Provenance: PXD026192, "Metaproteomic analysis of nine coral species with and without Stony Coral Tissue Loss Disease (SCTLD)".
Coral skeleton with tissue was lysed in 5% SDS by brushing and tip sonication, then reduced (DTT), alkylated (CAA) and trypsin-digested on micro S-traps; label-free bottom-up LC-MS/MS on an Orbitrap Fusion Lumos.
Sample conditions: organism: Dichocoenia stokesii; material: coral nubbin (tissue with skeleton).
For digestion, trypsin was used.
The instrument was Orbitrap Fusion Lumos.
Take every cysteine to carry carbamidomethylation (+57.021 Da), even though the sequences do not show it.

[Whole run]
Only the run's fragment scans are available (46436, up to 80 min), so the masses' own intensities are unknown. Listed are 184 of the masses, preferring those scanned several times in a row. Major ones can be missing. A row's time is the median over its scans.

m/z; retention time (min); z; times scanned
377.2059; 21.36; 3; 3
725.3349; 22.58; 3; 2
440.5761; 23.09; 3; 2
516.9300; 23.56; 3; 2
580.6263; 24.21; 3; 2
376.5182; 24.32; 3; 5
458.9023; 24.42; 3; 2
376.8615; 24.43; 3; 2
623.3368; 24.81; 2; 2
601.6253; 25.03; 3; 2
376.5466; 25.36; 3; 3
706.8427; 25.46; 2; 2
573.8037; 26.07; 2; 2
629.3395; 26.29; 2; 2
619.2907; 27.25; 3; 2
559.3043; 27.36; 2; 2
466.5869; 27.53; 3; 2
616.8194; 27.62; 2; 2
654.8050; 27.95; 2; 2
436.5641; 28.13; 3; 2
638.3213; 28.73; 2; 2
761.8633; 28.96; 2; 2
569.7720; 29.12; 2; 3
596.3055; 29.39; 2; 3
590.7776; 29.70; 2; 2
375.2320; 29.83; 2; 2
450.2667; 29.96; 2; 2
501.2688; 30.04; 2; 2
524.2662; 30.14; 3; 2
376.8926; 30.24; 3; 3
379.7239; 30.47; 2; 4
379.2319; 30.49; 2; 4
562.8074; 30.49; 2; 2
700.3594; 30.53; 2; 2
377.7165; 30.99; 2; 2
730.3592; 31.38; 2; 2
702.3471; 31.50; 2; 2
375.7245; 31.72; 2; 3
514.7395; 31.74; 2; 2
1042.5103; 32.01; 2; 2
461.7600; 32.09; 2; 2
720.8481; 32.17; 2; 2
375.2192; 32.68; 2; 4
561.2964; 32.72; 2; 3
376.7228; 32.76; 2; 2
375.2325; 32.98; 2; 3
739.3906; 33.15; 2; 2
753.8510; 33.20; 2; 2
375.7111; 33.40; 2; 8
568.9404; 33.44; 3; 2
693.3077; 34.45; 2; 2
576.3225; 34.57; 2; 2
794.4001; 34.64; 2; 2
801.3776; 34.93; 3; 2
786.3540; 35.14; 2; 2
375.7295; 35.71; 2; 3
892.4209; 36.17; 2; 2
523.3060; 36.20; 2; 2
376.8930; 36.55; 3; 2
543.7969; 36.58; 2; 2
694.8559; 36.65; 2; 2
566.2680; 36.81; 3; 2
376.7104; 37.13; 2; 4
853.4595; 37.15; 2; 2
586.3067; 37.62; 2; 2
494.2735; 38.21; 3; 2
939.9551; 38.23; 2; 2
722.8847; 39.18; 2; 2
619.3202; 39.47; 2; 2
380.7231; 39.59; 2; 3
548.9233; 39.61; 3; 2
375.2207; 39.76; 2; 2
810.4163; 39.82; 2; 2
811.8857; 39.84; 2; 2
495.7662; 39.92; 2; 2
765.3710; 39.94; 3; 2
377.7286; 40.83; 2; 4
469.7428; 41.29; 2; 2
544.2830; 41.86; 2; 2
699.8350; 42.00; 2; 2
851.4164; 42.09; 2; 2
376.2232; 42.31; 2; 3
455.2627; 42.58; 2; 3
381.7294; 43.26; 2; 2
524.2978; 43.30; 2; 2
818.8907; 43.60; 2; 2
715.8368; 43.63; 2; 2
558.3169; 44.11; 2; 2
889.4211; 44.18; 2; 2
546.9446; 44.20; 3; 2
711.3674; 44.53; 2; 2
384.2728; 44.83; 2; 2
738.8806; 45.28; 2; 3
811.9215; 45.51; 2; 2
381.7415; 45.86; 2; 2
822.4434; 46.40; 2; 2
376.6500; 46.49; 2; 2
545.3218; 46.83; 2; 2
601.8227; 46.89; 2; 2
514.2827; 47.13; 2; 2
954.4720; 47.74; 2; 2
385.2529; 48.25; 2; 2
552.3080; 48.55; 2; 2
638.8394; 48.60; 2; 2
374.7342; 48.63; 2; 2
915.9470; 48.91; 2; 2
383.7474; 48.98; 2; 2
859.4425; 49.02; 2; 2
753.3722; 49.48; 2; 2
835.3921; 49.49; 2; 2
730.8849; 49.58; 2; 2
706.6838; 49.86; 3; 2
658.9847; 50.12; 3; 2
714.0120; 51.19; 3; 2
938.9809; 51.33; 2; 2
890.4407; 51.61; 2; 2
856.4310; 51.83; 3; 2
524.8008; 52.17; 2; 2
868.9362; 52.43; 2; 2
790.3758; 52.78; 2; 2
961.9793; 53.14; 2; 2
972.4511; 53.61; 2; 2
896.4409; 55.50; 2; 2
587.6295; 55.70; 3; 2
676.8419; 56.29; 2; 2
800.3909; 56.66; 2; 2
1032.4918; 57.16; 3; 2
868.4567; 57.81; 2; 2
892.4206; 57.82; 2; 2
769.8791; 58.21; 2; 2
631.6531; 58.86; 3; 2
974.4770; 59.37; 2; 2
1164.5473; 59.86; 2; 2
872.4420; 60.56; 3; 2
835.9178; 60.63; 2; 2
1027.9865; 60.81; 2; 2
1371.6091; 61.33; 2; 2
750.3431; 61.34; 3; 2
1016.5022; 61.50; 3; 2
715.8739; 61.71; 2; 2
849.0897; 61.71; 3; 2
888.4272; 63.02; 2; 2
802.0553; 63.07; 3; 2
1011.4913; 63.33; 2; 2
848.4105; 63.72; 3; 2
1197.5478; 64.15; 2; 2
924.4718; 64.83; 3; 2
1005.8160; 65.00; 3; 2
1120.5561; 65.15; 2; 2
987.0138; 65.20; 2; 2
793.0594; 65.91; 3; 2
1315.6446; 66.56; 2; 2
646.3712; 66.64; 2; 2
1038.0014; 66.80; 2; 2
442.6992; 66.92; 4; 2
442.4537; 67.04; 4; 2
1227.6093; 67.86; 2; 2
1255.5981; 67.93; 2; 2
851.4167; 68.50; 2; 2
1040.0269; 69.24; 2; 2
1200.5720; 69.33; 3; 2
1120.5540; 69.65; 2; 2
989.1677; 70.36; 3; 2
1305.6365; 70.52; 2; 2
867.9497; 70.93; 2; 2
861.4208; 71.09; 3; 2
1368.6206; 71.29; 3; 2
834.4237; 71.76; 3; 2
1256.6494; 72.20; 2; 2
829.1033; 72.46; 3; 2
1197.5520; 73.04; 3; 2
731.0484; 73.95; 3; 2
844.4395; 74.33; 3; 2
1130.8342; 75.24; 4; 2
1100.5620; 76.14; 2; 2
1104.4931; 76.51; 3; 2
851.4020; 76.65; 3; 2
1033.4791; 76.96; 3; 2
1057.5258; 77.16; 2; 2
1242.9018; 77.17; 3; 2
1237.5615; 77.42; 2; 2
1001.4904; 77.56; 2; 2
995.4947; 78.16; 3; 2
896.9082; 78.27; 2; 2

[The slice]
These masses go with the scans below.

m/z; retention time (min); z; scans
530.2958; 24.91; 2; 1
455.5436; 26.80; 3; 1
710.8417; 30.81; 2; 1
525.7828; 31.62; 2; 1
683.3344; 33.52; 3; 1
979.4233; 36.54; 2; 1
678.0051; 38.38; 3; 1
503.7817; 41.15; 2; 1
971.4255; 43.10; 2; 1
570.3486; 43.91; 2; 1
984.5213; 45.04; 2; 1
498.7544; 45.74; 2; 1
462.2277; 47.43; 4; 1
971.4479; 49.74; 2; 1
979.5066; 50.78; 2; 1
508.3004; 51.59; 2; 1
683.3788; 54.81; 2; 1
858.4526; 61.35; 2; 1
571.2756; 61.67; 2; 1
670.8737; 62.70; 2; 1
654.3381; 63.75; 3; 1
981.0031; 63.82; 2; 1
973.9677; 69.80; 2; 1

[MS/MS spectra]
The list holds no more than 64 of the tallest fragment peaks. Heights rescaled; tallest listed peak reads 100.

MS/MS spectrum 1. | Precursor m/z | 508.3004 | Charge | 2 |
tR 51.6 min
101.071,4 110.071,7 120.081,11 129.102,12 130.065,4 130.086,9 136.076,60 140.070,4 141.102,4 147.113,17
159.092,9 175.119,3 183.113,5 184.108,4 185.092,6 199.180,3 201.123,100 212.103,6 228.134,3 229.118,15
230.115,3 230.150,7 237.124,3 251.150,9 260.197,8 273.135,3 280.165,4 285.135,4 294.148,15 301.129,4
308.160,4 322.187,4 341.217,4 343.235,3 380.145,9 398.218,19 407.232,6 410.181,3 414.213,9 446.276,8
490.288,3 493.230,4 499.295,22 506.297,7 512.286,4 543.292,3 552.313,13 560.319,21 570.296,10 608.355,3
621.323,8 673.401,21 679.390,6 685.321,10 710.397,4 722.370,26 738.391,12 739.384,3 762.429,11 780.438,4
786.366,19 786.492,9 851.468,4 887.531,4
Identified fragments: [(101.071, "a1"), (129.102, "y1-H2O"), (130.086, "y1-NH3"), (147.113, "y1"), (159.092, "W immonium"), (212.103, "b2-H2O"), (230.115, "b2"), (260.197, "y2"), (341.217, "int LIN"), (414.213, "int INW"), (446.276, "y3"), (499.295, "precursor-H2O²⁺"), (543.292, "y4-NH3"), (552.313, "b5-H2O"), (560.319, "y4"), (673.401, "y5"), (738.391, "b6-H2O"), (786.492, "y6"), (851.468, "b7-H2O"), (887.531, "y7")]
Candidates, best first:
- QTLINWLK (confidence 99%)

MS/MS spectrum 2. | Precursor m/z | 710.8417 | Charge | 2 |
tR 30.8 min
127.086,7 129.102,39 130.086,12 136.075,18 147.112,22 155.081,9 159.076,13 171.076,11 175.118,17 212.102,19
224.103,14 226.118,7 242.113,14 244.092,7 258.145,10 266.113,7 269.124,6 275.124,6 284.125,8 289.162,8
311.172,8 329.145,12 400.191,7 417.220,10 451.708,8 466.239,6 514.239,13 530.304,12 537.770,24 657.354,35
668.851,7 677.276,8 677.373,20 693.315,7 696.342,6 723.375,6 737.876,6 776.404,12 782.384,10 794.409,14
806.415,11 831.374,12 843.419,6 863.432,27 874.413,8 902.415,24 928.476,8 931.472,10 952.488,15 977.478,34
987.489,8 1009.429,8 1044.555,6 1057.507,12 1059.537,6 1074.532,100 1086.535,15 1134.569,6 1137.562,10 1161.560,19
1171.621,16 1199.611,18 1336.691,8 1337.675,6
Identified fragments: [(159.076, "b2"), (175.118, "y1"), (242.113, "b3-H2O"), (269.124, "int PNG"), (289.162, "y2"), (329.145, "b4-H2O"), (400.191, "y3-NH3"), (417.220, "y3"), (530.304, "y4"), (537.770, "y9²⁺"), (677.373, "y5"), (806.415, "y6"), (863.432, "y7"), (977.478, "y8"), (1057.507, "y9-NH3"), (1074.532, "y9"), (1161.560, "y10")]
Candidates, best first:
- GTTSPNGEFLQNR (confidence 99%)
Another precursor seems to contribute: RDQNYPGAIAIHHPNVAEK (3+), giving y1 147.112, b4 514.239, y6 657.354, b7 831.374, b8 902.415, y8 931.472, y9 1044.555, b10 1086.535, b11 1199.611

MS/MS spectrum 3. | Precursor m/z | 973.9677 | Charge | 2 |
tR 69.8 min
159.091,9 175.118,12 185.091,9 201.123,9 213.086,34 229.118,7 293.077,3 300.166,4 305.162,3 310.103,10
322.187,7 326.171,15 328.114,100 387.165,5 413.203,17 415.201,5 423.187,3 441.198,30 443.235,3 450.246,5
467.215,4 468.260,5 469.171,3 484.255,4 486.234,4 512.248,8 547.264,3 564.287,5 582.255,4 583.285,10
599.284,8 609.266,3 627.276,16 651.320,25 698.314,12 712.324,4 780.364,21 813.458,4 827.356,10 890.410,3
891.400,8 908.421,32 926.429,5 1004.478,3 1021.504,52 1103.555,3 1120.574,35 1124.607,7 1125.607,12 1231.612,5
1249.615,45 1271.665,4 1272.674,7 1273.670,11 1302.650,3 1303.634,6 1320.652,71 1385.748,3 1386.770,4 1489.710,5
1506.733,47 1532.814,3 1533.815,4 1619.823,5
Identified fragments: [(159.091, "W immonium"), (175.118, "y1"), (185.091, "a2"), (201.123, "int DL-CO"), (213.086, "b2"), (229.118, "int DL"), (305.162, "y2-NH3"), (310.103, "b3-H2O"), (322.187, "y2"), (326.171, "int PDL"), (328.114, "b3"), (387.165, "int WAE"), (413.203, "a4"), (423.187, "b4-H2O"), (441.198, "b4"), (450.246, "y3"), (486.234, "int DLWA"), (512.248, "int PDLW"), (547.264, "y4-NH3"), (564.287, "y4"), (583.285, "int PDLWA"), (599.284, "a5"), (609.266, "b5-H2O"), (627.276, "b5"), (651.320, "y5"), (698.314, "b6"), (712.324, "int PDLWAE"), (780.364, "y6"), (827.356, "b7"), (890.410, "y7-H2O"), (891.400, "y7-NH3"), (908.421, "y7"), (926.429, "b8"), (1004.478, "y8-NH3"), (1021.504, "y8"), (1103.555, "y9-NH3"), (1120.574, "y9"), (1231.612, "y10-H2O"), (1249.615, "y10"), (1302.650, "y11-H2O"), (1303.634, "y11-NH3"), (1320.652, "y11"), (1489.710, "y12-NH3"), (1506.733, "y12"), (1619.823, "y13")]
Candidates, best first:
- DPDLWAEVLQESNQFR (confidence 99%)

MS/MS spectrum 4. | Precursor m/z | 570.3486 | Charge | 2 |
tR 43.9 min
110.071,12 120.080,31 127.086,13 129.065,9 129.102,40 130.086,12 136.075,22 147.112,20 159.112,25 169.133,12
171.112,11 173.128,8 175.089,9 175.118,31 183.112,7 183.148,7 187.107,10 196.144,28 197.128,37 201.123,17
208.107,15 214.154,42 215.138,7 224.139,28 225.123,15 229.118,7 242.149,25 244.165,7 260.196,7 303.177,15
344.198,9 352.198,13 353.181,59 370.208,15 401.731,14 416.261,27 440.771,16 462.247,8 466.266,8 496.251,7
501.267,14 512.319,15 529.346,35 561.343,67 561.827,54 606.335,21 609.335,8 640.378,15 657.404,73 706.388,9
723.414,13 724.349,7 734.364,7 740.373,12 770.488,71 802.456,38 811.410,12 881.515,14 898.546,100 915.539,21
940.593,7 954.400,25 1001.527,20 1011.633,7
Identified fragments: [(175.118, "y1"), (214.154, "a2"), (224.139, "b2-H2O"), (225.123, "b2-NH3"), (242.149, "b2"), (303.177, "y2"), (352.198, "b3-H2O"), (353.181, "b3-NH3"), (370.208, "b3"), (416.261, "y3"), (466.266, "b4-NH3"), (512.319, "y4-NH3"), (529.346, "y4"), (561.343, "precursor-H2O²⁺"), (640.378, "y5-NH3"), (657.404, "y5"), (770.488, "y6"), (881.515, "y7-NH3"), (898.546, "y7"), (1011.633, "y8")]
Candidates, best first:
- QLQIQLLQR (confidence 99%)
Another precursor seems to contribute: TDLAMLYASR (2+), giving y4 496.251, y5 609.335, y6 740.373, y7 811.410

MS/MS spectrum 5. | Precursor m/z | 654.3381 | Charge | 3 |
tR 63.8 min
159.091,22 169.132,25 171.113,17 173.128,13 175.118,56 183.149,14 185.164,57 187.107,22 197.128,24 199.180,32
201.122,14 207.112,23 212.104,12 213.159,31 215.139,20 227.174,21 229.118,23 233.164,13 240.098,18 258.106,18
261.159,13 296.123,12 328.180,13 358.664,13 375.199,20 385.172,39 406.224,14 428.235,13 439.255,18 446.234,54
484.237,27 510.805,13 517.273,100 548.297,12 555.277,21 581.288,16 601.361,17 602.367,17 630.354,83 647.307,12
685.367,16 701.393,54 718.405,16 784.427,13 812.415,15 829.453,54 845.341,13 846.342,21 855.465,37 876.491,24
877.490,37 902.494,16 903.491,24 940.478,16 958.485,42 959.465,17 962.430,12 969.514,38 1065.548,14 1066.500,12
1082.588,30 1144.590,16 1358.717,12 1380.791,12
Identified fragments: [(171.113, "b2"), (175.118, "y1"), (375.199, "y3"), (385.172, "int APSE"), (406.224, "y8-H2O²⁺"), (446.234, "y4"), (484.237, "b5"), (517.273, "y5"), (555.277, "b6"), (630.354, "y6"), (701.393, "y7"), (812.415, "y8-NH3"), (829.453, "y8"), (940.478, "y9-H2O"), (958.485, "y9"), (1144.590, "y11")]
Candidates, best first:
- VAPSEAVYSVEQAIAAAER (confidence 99%)

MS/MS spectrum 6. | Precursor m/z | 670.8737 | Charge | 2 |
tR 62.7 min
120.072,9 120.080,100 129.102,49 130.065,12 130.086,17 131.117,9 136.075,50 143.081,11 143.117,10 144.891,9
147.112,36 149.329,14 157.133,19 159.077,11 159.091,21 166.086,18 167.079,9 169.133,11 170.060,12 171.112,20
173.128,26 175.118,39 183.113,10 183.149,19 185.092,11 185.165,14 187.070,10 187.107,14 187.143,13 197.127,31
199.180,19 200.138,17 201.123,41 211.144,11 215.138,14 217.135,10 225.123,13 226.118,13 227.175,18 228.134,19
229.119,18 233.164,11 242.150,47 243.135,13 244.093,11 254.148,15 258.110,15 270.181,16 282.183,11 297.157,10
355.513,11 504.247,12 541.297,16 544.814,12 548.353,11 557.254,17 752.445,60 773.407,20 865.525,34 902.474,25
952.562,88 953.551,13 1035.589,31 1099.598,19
Identified fragments: [(120.080, "F immonium"), (143.081, "b2"), (175.118, "y1"), (242.150, "b3"), (541.297, "y9-H2O²⁺"), (548.353, "y4"), (752.445, "y6"), (865.525, "y7"), (952.562, "y8"), (1035.589, "y9-CH4SO"), (1099.598, "y9")]
Candidates, best first:
- AAVM(ox)SLGFLLFR (confidence 95%)

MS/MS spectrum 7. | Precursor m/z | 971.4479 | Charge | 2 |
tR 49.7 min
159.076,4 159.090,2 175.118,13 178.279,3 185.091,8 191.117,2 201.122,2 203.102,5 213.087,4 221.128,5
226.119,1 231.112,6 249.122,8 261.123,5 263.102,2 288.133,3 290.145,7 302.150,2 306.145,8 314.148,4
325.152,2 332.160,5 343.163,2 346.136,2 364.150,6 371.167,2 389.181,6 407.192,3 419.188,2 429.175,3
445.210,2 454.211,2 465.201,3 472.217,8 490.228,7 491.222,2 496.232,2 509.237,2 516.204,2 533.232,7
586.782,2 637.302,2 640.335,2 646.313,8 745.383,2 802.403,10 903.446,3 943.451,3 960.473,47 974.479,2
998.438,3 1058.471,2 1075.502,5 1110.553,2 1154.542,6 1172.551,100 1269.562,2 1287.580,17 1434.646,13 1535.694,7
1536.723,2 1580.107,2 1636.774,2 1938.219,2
Identified fragments: [(159.076, "b2"), (175.118, "y1"), (185.091, "int DP-CO"), (203.102, "int TT"), (213.087, "int DP"), (221.128, "int FT-CO"), (231.112, "int FT-H2O"), (249.122, "int FT"), (263.102, "int FD"), (288.133, "b3-H2O"), (290.145, "y2"), (306.145, "b3"), (364.150, "int TFD"), (389.181, "b4-H2O"), (407.192, "b4"), (419.188, "y3"), (465.201, "int TTFD"), (490.228, "b5-H2O"), (516.204, "y4-NH3"), (533.232, "y4"), (586.782, "y11²⁺"), (637.302, "b6-H2O"), (646.313, "y5"), (903.446, "y8"), (943.451, "y9-NH3"), (960.473, "y9"), (1058.471, "y10-NH3"), (1075.502, "y10"), (1154.542, "y11-H2O"), (1172.551, "y11"), (1269.562, "y12-H2O"), (1287.580, "y12"), (1434.646, "y13"), (1535.694, "y14")]
Candidates, best first:
- SAFTTFDPN(deam)GSGIINEDR (confidence 99%)

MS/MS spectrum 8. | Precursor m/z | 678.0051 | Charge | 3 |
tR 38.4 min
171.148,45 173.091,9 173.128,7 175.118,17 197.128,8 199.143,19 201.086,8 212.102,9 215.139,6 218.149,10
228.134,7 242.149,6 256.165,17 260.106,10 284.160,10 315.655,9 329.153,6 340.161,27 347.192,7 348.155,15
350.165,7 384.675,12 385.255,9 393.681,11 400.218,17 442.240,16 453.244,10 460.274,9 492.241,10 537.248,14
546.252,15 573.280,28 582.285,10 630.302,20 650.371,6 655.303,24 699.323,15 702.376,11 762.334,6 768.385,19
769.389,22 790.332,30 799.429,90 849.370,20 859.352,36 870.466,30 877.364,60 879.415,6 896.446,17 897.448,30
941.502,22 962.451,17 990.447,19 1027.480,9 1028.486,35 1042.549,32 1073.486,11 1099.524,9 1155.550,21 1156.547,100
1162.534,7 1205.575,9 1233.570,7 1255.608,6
Identified fragments: [(173.091, "int TA"), (197.128, "int IT-H2O"), (201.086, "int EA"), (212.102, "int PN"), (215.139, "int IT"), (218.149, "y2"), (242.149, "int QI"), (315.655, "b6²⁺"), (329.153, "b3"), (340.161, "int PNQ"), (347.192, "y3"), (400.218, "y7²⁺"), (442.240, "b4"), (453.244, "int PNQI"), (460.274, "y4"), (537.248, "b10-H2O²⁺"), (546.252, "b10²⁺"), (573.280, "b5"), (582.285, "int PNQIE"), (630.302, "b6"), (702.376, "y6"), (762.334, "a7"), (790.332, "b7"), (799.429, "y7"), (849.370, "a8"), (859.352, "b8-H2O"), (870.466, "y8"), (877.364, "b8"), (941.502, "y9"), (962.451, "a9"), (990.447, "b9"), (1042.549, "y10"), (1073.486, "b10-H2O"), (1162.534, "b11"), (1205.575, "a12"), (1233.570, "b12")]
Candidates, best first:
- RGDLMGCSITAAPNQIEAK (confidence 99%)
Another precursor seems to contribute: VVGAMQLYSTER (2+), giving y1 175.118, b2 199.143, b3 256.165, y4 492.241, y5 655.303, y6 768.385, y7 896.446, y8 1027.480, y10 1155.550

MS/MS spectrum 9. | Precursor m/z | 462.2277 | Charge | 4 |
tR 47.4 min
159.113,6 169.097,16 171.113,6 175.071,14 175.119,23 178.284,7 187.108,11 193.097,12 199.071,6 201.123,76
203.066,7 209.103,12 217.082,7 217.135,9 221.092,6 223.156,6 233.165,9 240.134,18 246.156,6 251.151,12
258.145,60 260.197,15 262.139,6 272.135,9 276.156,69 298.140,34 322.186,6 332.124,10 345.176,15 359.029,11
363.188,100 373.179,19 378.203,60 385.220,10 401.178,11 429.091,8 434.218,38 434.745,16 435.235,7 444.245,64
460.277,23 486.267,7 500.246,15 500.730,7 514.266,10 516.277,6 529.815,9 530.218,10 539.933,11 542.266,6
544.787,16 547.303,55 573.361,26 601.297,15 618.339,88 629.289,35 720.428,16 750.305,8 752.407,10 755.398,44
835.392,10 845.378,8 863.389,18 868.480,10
Identified fragments: no ion series assigned
Candidates, best first: not identified

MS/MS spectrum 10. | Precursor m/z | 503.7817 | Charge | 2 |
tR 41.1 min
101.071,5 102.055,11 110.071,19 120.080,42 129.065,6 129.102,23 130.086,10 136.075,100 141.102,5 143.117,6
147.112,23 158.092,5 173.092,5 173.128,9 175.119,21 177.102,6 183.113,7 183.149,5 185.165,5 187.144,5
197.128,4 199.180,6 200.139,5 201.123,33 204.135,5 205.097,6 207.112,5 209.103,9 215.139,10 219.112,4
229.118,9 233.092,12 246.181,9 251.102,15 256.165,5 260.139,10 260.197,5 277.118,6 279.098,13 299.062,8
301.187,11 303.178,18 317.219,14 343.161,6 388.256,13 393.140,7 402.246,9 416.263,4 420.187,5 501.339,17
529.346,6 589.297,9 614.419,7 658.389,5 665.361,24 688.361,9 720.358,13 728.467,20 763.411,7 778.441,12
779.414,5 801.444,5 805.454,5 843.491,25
Identified fragments: [(129.102, "y1-H2O"), (130.086, "y1-NH3"), (136.075, "Y immonium"), (147.112, "y1"), (246.181, "y2"), (251.102, "a2"), (256.165, "int LAA"), (279.098, "b2"), (317.219, "y3"), (343.161, "int DNL"), (388.256, "y4"), (393.140, "b3"), (501.339, "y5"), (614.419, "y6"), (728.467, "y7"), (843.491, "y8")]
Candidates, best first:
- YDNLLAAVK (confidence 99%)

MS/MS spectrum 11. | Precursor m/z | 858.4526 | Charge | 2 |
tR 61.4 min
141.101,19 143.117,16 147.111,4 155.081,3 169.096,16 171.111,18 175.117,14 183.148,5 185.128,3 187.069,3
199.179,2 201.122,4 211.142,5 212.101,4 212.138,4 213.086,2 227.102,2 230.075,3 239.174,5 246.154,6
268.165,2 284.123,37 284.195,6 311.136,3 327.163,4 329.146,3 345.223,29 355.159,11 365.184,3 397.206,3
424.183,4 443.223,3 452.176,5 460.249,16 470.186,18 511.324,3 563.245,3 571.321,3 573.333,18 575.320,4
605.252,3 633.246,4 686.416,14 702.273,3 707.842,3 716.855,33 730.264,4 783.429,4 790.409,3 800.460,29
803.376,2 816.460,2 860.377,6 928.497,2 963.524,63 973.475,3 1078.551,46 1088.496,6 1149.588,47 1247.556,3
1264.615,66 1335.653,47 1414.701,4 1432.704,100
Identified fragments: [(141.101, "int PA-CO"), (143.117, "a2"), (169.096, "int PA"), (171.111, "b2"), (175.117, "y1"), (183.148, "int LP-CO"), (187.069, "int AD"), (211.142, "int LP"), (246.154, "y2"), (284.123, "int PAD"), (284.195, "b3"), (345.223, "y3"), (355.159, "int PADA"), (397.206, "int LPAD"), (443.223, "y4-NH3"), (460.249, "y4"), (470.186, "int PADAD"), (573.333, "y5"), (633.246, "int PADADY"), (686.416, "y6"), (707.842, "y13-H2O²⁺"), (716.855, "y13²⁺"), (783.429, "y7-NH3"), (800.460, "y7"), (963.524, "y8"), (1078.551, "y9"), (1149.588, "y10"), (1264.615, "y11"), (1335.653, "y12"), (1414.701, "y13-H2O"), (1432.704, "y13")]
Candidates, best first:
- GLLPADADYNLLDVAR (confidence 99%)

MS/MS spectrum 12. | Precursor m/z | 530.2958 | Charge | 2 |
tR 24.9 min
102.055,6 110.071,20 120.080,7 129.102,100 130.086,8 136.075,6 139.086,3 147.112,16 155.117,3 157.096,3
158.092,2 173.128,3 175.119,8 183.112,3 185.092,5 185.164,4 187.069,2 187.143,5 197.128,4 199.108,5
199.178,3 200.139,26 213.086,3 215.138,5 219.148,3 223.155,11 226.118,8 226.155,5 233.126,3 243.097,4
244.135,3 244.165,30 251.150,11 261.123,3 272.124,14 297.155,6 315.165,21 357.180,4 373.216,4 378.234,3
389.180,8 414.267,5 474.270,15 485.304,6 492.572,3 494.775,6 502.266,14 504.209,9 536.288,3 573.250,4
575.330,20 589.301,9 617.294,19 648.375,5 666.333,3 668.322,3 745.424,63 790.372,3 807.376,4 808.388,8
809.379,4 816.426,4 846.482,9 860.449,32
Identified fragments: [(129.102, "y1-H2O"), (130.086, "y1-NH3"), (136.075, "Y immonium"), (147.112, "y1"), (183.112, "b2-NH3"), (200.139, "b2"), (226.155, "y2-H2O"), (244.165, "y2"), (297.155, "b3-H2O"), (315.165, "b3"), (373.216, "y7²⁺"), (389.180, "int PYAG"), (414.267, "y4"), (485.304, "y5"), (494.775, "y9²⁺"), (502.266, "int PYAGL"), (648.375, "y6"), (745.424, "y7"), (816.426, "b8"), (860.449, "y8")]
Candidates, best first:
- AKDPYAGLPK (confidence 99%)

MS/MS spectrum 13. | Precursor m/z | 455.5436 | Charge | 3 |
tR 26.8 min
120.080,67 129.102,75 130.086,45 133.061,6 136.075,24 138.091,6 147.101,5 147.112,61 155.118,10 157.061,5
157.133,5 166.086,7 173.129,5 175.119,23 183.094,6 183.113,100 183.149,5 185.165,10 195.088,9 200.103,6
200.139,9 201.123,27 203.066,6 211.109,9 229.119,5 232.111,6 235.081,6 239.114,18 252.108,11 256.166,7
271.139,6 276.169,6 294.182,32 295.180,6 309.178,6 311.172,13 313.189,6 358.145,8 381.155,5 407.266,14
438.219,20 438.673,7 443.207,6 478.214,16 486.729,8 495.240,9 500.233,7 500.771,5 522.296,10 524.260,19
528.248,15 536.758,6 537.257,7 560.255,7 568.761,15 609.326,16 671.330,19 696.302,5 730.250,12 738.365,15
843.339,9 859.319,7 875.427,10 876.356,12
Identified fragments: [(120.080, "F immonium"), (129.102, "y1-H2O"), (130.086, "y1-NH3"), (147.112, "y1"), (201.123, "a2"), (211.109, "b2-H2O"), (229.119, "b2"), (294.182, "y2"), (407.266, "y3"), (438.219, "y7²⁺"), (522.296, "y4"), (609.326, "y5"), (738.365, "y6"), (875.427, "y7")]
Candidates, best first:
- EVMEHESDLFK isolated at M+1 (confidence 99%)

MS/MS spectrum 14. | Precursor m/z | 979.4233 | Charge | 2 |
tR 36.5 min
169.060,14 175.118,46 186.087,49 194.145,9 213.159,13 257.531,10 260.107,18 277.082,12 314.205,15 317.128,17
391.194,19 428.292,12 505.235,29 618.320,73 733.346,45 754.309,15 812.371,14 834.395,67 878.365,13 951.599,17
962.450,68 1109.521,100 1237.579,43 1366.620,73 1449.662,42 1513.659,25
Identified fragments: [(169.060, "b2-NH3"), (175.118, "y1"), (186.087, "b2"), (260.107, "int MQ"), (317.128, "b3"), (391.194, "y3"), (505.235, "y4"), (618.320, "y5"), (733.346, "y6"), (834.395, "y7"), (878.365, "y14-NH3²⁺"), (962.450, "y8"), (1109.521, "y9"), (1237.579, "y10"), (1366.620, "y11"), (1449.662, "y12-CH4SO"), (1513.659, "y12")]
Candidates, best first:
- ANMQM(ox)EQFQTDLNSER (confidence 99%)

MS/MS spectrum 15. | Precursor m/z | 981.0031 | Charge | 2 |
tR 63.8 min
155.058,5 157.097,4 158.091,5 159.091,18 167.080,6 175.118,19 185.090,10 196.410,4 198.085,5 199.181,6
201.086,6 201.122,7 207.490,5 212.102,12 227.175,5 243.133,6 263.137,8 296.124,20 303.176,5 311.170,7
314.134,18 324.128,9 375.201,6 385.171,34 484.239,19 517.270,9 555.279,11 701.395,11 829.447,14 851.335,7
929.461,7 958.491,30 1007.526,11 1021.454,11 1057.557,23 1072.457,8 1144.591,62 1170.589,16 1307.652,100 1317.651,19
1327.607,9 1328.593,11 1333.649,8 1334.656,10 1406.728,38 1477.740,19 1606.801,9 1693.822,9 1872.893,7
The same neutral mass as scan 5, at another charge and at about the same time. Shared peaks include scan 5's b6, y1, y3, y5, y7, y8, y9 and y11.
Identified fragments: [(157.097, "int PS-CO"), (158.091, "y1-NH3"), (167.080, "int PS-H2O"), (175.118, "y1"), (185.090, "int PS"), (201.086, "int EA"), (263.137, "int VY"), (296.124, "int PSE-H2O"), (314.134, "int PSE"), (375.201, "y3"), (385.171, "int APSE"), (484.239, "b5"), (517.270, "y5"), (555.279, "b6"), (701.395, "y7"), (829.447, "y8"), (958.491, "y9"), (1057.557, "y10"), (1144.591, "y11"), (1307.652, "y12"), (1406.728, "y13"), (1477.740, "y14"), (1606.801, "y15"), (1693.822, "y16")]
Candidates, best first:
- VAPSEAVYSVEQAIAAAER (confidence 99%)

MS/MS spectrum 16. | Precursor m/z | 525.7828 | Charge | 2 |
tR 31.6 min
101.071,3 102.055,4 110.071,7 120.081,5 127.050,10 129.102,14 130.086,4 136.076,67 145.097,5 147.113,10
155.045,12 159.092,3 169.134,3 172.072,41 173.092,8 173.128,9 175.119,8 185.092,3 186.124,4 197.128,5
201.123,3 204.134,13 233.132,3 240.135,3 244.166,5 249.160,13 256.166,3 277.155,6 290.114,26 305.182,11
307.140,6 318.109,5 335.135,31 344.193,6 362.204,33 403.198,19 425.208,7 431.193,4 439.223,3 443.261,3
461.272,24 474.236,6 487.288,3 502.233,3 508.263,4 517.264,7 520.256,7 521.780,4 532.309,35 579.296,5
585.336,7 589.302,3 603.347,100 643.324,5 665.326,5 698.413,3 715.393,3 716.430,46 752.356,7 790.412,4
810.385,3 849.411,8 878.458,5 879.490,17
Identified fragments: [(129.102, "y1-H2O"), (130.086, "y1-NH3"), (136.076, "Y immonium"), (147.113, "y1"), (155.045, "b2-NH3"), (172.072, "b2"), (186.124, "y2-H2O"), (204.134, "y2"), (249.160, "int YL-CO"), (256.166, "int LAA"), (277.155, "int YL"), (305.182, "y3"), (307.140, "a3"), (318.109, "b3-NH3"), (335.135, "b3"), (344.193, "y4-H2O"), (362.204, "y4"), (431.193, "b4-NH3"), (443.261, "y5-H2O"), (461.272, "y5"), (502.233, "b5-NH3"), (517.264, "precursor-NH3²⁺"), (532.309, "y6"), (585.336, "y7-H2O"), (603.347, "y7"), (698.413, "y8-H2O"), (716.430, "y8"), (879.490, "y9")]
Candidates, best first:
- GNYLAAVGTGK (confidence 99%)

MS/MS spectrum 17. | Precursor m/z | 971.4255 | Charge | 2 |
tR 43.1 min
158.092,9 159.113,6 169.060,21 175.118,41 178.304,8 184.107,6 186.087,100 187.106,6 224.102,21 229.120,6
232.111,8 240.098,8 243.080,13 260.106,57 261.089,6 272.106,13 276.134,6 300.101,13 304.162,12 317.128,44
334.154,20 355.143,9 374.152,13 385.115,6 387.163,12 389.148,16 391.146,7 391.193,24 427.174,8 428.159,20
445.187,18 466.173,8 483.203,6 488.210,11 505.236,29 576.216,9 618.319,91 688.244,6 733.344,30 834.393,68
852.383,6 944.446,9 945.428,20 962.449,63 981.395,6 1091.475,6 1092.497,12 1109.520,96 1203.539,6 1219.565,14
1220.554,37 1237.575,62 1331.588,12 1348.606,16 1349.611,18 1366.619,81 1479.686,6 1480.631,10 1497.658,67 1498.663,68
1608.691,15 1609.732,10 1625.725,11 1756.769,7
Compared with scan 14, this peptide measures about 16.00 Da lighter. Recurring here: that scan's y4, y5, y6, y7, y8, y9, y10 and y11. Shifted by that mass: scan 14's y12 to 1497.658.
Identified fragments: [(158.092, "a2"), (169.060, "b2-NH3"), (175.118, "y1"), (186.087, "b2"), (229.120, "int DL"), (232.111, "int MQ-CO"), (243.080, "int ME-H2O"), (260.106, "int MQ"), (261.089, "int ME"), (276.134, "int QF"), (300.101, "b3-NH3"), (304.162, "y2"), (317.128, "b3"), (389.148, "int QME"), (391.146, "int MQM"), (391.193, "y3"), (427.174, "b4-H2O"), (428.159, "b4-NH3"), (445.187, "b4"), (488.210, "y4-NH3"), (505.236, "y4"), (618.319, "y5"), (688.244, "b6-NH3"), (733.344, "y6"), (834.393, "y7"), (944.446, "y8-H2O"), (945.428, "y8-NH3"), (962.449, "y8"), (1092.497, "y9-NH3"), (1109.520, "y9"), (1219.565, "y10-H2O"), (1220.554, "y10-NH3"), (1237.575, "y10"), (1348.606, "y11-H2O"), (1349.611, "y11-H2O M+1"), (1366.619, "y11"), (1480.631, "y12-NH3"), (1497.658, "y12"), (1498.663, "y12 M+1"), (1608.691, "y13-NH3"), (1625.725, "y13"), (1756.769, "y14")]
Candidates, best first:
- ANMQMEQFQTDLNSER (confidence 99%)

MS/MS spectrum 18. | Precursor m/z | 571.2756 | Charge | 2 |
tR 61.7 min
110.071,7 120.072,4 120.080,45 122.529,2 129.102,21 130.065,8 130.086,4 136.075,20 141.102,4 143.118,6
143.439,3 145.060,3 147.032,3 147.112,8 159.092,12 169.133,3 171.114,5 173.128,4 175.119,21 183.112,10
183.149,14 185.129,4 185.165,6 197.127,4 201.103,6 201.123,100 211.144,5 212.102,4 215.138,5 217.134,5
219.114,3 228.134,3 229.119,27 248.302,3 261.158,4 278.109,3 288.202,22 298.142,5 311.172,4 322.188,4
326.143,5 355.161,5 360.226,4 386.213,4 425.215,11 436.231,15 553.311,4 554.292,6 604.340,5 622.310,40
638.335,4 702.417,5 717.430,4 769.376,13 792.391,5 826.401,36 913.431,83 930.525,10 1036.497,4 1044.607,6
Identified fragments: [(120.080, "F immonium"), (145.060, "int SG"), (159.092, "W immonium"), (175.119, "y1"), (201.123, "a2"), (229.119, "b2"), (298.142, "b3-H2O"), (322.188, "y2"), (355.161, "b4-H2O"), (436.231, "y3"), (622.310, "y4"), (769.376, "y5"), (826.401, "y6"), (913.431, "y7")]
Candidates, best first:
- DLSGFWNFR (confidence 99%)

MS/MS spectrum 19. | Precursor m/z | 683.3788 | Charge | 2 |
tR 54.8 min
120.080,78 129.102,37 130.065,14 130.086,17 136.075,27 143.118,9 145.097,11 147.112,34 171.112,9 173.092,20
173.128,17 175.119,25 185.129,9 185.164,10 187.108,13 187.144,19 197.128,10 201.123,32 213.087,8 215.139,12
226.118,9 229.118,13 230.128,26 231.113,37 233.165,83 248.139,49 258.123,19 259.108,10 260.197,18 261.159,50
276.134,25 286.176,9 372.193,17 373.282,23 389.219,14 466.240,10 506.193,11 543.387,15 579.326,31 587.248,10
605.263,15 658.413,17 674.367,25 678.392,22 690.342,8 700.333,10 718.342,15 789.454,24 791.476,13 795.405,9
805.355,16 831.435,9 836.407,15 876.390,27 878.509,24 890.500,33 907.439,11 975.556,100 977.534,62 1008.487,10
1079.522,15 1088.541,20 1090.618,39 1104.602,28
Identified fragments: [(120.080, "F immonium"), (129.102, "y1-H2O"), (130.086, "y1-NH3"), (143.118, "int AV-CO"), (147.112, "y1"), (171.112, "int AV"), (173.128, "int LS-CO"), (201.123, "int LS"), (233.165, "int FL-CO"), (248.139, "a2"), (258.123, "b2-H2O"), (259.108, "b2-NH3"), (260.197, "y2"), (261.159, "int FL"), (276.134, "b2"), (372.193, "b3-NH3"), (373.282, "y3"), (389.219, "b3"), (543.387, "y5"), (658.413, "y6"), (674.367, "precursor-H2O²⁺"), (789.454, "y7"), (805.355, "b7-H2O"), (876.390, "b8-H2O"), (890.500, "y8"), (977.534, "y9"), (1088.541, "b10-H2O"), (1090.618, "y10")]
Candidates, best first:
- QFLSTMDAVLLK (confidence 99%)

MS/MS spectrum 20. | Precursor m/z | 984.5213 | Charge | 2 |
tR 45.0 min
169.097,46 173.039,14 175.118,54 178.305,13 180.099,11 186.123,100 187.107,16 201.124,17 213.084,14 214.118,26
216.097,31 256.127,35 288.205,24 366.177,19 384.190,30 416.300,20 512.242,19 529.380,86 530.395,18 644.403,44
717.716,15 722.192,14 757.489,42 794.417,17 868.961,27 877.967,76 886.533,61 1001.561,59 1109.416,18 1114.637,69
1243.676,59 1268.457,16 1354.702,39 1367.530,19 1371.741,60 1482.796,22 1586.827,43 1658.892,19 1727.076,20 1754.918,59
Identified fragments: [(169.097, "int PA"), (175.118, "y1"), (186.123, "a2"), (214.118, "b2"), (216.097, "int SQ"), (256.127, "int PAS"), (288.205, "y2"), (416.300, "y3"), (512.242, "int PASQQ"), (529.380, "y4"), (644.403, "y5"), (757.489, "y6"), (868.961, "y15-H2O²⁺"), (877.967, "y15²⁺"), (886.533, "y7"), (1001.561, "y8"), (1114.637, "y9"), (1243.676, "y10"), (1354.702, "y11-NH3"), (1371.741, "y11"), (1482.796, "y12-NH3"), (1586.827, "y13"), (1754.918, "y15")]
Candidates, best first:
- NVPASQQELDELDLKLR (confidence 99%)

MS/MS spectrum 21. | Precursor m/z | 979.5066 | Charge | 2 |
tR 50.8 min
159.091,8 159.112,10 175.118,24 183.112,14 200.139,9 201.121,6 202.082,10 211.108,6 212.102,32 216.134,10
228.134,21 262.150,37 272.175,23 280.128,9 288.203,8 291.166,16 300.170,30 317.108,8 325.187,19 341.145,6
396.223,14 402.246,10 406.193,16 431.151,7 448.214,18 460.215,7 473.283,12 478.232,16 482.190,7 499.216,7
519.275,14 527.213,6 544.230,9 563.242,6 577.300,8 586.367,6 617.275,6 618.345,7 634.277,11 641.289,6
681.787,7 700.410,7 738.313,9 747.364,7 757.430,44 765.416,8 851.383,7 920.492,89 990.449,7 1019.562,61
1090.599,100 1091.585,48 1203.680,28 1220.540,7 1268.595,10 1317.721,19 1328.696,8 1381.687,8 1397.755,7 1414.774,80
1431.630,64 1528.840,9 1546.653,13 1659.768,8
Identified fragments: [(200.139, "a2"), (202.082, "int NS"), (211.108, "b2-NH3"), (212.102, "int NP"), (228.134, "b2"), (288.203, "y2"), (317.108, "int NSD"), (325.187, "int PNL"), (396.223, "int PNLA"), (402.246, "y3"), (431.151, "int NSDN"), (473.283, "y4"), (527.213, "b5-NH3"), (544.230, "b5"), (586.367, "y5"), (641.289, "b6"), (700.410, "y6"), (757.430, "y7"), (851.383, "b8-NH3"), (920.492, "y8"), (1019.562, "y9"), (1090.599, "y10"), (1203.680, "y11"), (1317.721, "y12"), (1397.755, "y13-NH3"), (1414.774, "y13")]
Candidates, best first:
- LNSDNPNLAVYGNLANVR(me) (confidence 35%)

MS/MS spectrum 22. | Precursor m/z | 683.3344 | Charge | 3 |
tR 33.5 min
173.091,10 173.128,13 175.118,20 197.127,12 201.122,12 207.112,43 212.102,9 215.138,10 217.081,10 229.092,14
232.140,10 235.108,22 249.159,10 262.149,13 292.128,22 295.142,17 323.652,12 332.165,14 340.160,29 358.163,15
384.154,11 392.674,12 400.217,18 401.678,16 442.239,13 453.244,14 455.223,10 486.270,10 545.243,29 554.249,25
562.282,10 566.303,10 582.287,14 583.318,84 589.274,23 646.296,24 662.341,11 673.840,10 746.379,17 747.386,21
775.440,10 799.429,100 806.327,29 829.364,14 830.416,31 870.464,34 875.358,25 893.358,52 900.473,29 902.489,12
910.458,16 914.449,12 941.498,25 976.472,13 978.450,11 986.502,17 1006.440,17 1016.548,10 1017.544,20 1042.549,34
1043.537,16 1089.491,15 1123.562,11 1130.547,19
Against scan 8, this peptide measures about 15.99 Da heavier. Recurring here: scan 8's b4, y7, y7²⁺, y8, y9 and y10. Moved by the same mass, divided by the ion's charge: that scan's b5 to 589.274, b6 to 646.296, b6²⁺ to 323.652, b7 to 806.327, b8 to 893.358.
Identified fragments: [(201.122, "y2-NH3"), (295.142, "b5²⁺"), (323.652, "b6²⁺"), (340.160, "int PNQ"), (400.217, "y7²⁺"), (442.239, "b4"), (453.244, "int PNQI"), (545.243, "b10-H2O²⁺"), (554.249, "b10²⁺"), (582.287, "int PNQIE"), (589.274, "b5"), (646.296, "b6"), (799.429, "y7"), (806.327, "b7"), (829.364, "b8-CH4SO"), (870.464, "y8"), (893.358, "b8"), (941.498, "y9"), (978.450, "a9"), (1006.440, "b9"), (1042.549, "y10")]
Candidates, best first:
- RGDLM(ox)GCSITAAPNQIEAK (confidence 99%)

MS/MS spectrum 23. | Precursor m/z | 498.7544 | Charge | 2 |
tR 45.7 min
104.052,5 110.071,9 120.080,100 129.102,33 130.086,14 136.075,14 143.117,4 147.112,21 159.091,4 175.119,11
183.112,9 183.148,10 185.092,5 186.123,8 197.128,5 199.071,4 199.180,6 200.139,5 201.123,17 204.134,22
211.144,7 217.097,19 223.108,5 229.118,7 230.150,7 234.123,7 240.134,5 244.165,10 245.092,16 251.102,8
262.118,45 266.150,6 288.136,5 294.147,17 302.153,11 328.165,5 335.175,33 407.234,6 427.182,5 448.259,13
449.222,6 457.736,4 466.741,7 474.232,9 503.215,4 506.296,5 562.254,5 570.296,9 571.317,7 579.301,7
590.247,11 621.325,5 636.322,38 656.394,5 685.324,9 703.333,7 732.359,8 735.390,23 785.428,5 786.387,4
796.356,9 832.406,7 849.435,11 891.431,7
Identified fragments: [(104.052, "M immonium"), (120.080, "F immonium"), (129.102, "y1-H2O"), (130.086, "y1-NH3"), (147.112, "y1"), (186.123, "y2-H2O"), (204.134, "y2"), (234.123, "a2"), (245.092, "b2-NH3"), (262.118, "b2"), (288.136, "int VGM"), (302.153, "int GMI"), (335.175, "y3"), (448.259, "y4"), (579.301, "y5"), (636.322, "y6"), (735.390, "y7"), (832.406, "y8-NH3"), (849.435, "y8")]
Candidates, best first:
- FNVGMIMGK (confidence 99%)

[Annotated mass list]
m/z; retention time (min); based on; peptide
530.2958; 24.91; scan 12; AKDPYAGLPK
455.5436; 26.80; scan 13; EVMEHESDLFK isolated at M+1
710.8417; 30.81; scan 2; GTTSPNGEFLQNR
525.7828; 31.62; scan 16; GNYLAAVGTGK
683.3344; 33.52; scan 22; RGDLM(ox)GCSITAAPNQIEAK
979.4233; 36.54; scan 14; ANMQM(ox)EQFQTDLNSER
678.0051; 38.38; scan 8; RGDLMGCSITAAPNQIEAK
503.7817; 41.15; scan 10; YDNLLAAVK
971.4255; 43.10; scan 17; ANMQMEQFQTDLNSER
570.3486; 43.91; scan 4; QLQIQLLQR
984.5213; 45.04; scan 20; NVPASQQELDELDLKLR
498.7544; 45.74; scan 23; FNVGMIMGK
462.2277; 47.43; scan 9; unknown
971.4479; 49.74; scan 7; SAFTTFDPN(deam)GSGIINEDR
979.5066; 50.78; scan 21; LNSDNPNLAVYGNLANVR(me) (only a guess)
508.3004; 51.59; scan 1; QTLINWLK
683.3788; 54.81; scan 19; QFLSTMDAVLLK
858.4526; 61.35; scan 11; GLLPADADYNLLDVAR
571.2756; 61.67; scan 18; DLSGFWNFR
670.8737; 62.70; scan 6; AAVM(ox)SLGFLLFR
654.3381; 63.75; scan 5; VAPSEAVYSVEQAIAAAER
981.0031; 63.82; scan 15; VAPSEAVYSVEQAIAAAER
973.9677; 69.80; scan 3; DPDLWAEVLQESNQFR